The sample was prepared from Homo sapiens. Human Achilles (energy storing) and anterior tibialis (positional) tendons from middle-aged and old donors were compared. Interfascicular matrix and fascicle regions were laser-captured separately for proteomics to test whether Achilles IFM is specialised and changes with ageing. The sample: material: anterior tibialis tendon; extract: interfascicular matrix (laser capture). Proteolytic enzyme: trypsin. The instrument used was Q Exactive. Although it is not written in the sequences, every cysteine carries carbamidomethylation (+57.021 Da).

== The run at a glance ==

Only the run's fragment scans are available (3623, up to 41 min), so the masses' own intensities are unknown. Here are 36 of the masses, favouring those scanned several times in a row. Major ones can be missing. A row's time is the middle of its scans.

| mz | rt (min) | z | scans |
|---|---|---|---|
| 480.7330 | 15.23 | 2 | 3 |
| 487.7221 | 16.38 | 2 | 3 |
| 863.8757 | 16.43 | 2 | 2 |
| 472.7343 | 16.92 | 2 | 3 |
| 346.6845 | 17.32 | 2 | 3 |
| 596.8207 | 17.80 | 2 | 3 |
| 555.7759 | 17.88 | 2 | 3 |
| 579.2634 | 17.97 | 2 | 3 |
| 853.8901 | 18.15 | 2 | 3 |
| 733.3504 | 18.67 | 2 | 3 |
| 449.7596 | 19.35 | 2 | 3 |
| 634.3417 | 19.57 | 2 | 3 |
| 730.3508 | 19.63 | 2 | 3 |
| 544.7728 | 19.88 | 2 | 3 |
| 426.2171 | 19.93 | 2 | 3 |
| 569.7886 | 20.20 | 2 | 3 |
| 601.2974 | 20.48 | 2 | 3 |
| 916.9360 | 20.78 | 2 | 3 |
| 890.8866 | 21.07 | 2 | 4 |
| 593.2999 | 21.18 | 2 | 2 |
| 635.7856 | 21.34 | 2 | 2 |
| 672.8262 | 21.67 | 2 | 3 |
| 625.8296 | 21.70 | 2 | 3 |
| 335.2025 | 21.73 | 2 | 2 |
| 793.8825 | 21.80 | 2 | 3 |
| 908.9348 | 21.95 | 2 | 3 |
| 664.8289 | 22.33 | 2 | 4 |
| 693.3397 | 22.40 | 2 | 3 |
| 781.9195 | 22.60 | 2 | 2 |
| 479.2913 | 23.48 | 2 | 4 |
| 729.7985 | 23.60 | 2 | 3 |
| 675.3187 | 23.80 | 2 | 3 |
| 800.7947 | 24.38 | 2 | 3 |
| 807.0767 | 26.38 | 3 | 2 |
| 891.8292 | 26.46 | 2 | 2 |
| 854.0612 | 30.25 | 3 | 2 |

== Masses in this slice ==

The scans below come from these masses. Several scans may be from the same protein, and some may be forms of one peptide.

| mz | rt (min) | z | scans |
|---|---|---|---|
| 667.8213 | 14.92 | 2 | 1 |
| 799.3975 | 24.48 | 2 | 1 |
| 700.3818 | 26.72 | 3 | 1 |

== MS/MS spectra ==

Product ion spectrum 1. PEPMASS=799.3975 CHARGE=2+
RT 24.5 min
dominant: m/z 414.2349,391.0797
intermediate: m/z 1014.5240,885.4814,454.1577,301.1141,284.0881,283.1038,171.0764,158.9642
Labelled peaks:
y4	414.23
y9	885.48
y10 +E	1014.52
b3 +QGD	301.11
b3-H2O	283.10
b3-NH3	284.09
b5-NH3	454.16
internal-P[Oxidation]G	171.08
Candidate: QGDP[Oxidation]GIEGPIGFP[Oxidation]GPK, probability 0.35

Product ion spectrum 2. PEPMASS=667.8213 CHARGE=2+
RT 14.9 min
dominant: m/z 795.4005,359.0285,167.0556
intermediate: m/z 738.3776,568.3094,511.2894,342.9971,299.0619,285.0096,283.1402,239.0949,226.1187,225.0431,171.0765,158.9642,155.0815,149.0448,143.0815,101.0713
Labelled peaks:
y5	511.29
y6 +G	568.31
y8 +P[Oxidation]G	738.38
y9 +G	795.40
b2 +GP[Oxidation]	171.08
a2	143.08
internal-GPQ	283.14
imm. Q	101.07
Candidate: GP[Oxidation]SGPQGP[Oxidation]GGPP[Oxidation]GPK, probability 0.25; GPSGP[Oxidation]QGP[Oxidation]GGPP[Oxidation]GPK, probability 0.10

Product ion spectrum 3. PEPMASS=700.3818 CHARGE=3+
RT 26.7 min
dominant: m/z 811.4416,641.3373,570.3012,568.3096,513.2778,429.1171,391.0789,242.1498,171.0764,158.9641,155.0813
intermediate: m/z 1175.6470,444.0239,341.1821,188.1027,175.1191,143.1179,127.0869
Labelled peaks:
y1 +R	175.12
y5	513.28
y6 +G	570.30
y7 +A	641.34
y9 +GI	811.44
y13	1175.65
b4	341.18
b7 +VAG	568.31
a2	143.12
internal-PG-CO	127.09
internal-PG	155.08
internal-P[Oxidation]G	171.08
internal-GIA	242.15
Candidate: GLP[Oxidation]GVAGAVGEPGPLGIAGPP[Oxidation]GAR, probability 0.35

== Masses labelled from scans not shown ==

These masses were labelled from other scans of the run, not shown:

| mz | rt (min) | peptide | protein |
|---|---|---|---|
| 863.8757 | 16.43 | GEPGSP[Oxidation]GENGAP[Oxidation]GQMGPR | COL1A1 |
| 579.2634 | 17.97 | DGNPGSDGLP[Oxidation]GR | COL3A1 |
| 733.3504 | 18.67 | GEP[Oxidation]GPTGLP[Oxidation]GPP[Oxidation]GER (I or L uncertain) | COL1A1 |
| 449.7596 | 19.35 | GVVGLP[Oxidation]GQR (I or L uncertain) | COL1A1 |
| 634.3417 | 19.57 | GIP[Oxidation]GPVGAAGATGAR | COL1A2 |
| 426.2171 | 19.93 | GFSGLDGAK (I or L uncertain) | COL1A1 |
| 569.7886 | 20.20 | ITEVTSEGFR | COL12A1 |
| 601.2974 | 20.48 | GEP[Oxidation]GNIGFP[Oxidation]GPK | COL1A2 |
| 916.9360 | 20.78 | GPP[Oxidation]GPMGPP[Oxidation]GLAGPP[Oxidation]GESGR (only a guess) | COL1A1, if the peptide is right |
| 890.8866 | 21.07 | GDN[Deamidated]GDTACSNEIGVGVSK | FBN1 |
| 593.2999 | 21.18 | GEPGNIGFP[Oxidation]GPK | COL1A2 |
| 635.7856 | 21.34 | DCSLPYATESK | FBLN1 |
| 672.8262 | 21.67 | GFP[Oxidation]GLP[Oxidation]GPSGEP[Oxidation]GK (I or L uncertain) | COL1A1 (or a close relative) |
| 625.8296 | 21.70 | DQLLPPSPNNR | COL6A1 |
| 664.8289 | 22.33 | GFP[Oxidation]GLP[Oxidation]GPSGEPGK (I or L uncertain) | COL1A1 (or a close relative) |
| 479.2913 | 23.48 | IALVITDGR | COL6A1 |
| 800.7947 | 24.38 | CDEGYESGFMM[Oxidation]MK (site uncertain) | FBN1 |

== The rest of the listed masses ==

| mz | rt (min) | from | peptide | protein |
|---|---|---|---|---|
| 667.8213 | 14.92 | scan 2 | GP[Oxidation]SGPQGP[Oxidation]GGPP[Oxidation]GPK (only a guess) | COL1A1, if the peptide is right |
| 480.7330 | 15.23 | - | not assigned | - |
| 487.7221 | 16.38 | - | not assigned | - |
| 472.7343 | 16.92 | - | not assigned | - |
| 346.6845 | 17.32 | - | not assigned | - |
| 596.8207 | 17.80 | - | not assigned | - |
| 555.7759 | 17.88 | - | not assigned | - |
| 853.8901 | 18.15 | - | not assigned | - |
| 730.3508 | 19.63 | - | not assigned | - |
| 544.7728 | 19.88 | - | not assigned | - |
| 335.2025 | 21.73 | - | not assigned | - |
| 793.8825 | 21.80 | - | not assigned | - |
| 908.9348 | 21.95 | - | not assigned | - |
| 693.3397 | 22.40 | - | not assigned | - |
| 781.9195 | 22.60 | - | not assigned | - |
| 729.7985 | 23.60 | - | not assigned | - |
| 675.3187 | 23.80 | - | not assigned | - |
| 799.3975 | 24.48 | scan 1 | QGDP[Oxidation]GIEGPIGFP[Oxidation]GPK (only a guess) | COL6A2, if the peptide is right |
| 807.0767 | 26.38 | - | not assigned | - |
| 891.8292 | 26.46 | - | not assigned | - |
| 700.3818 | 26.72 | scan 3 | GLP[Oxidation]GVAGAVGEPGPLGIAGPP[Oxidation]GAR (only a guess) | COL1A2, if the peptide is right |
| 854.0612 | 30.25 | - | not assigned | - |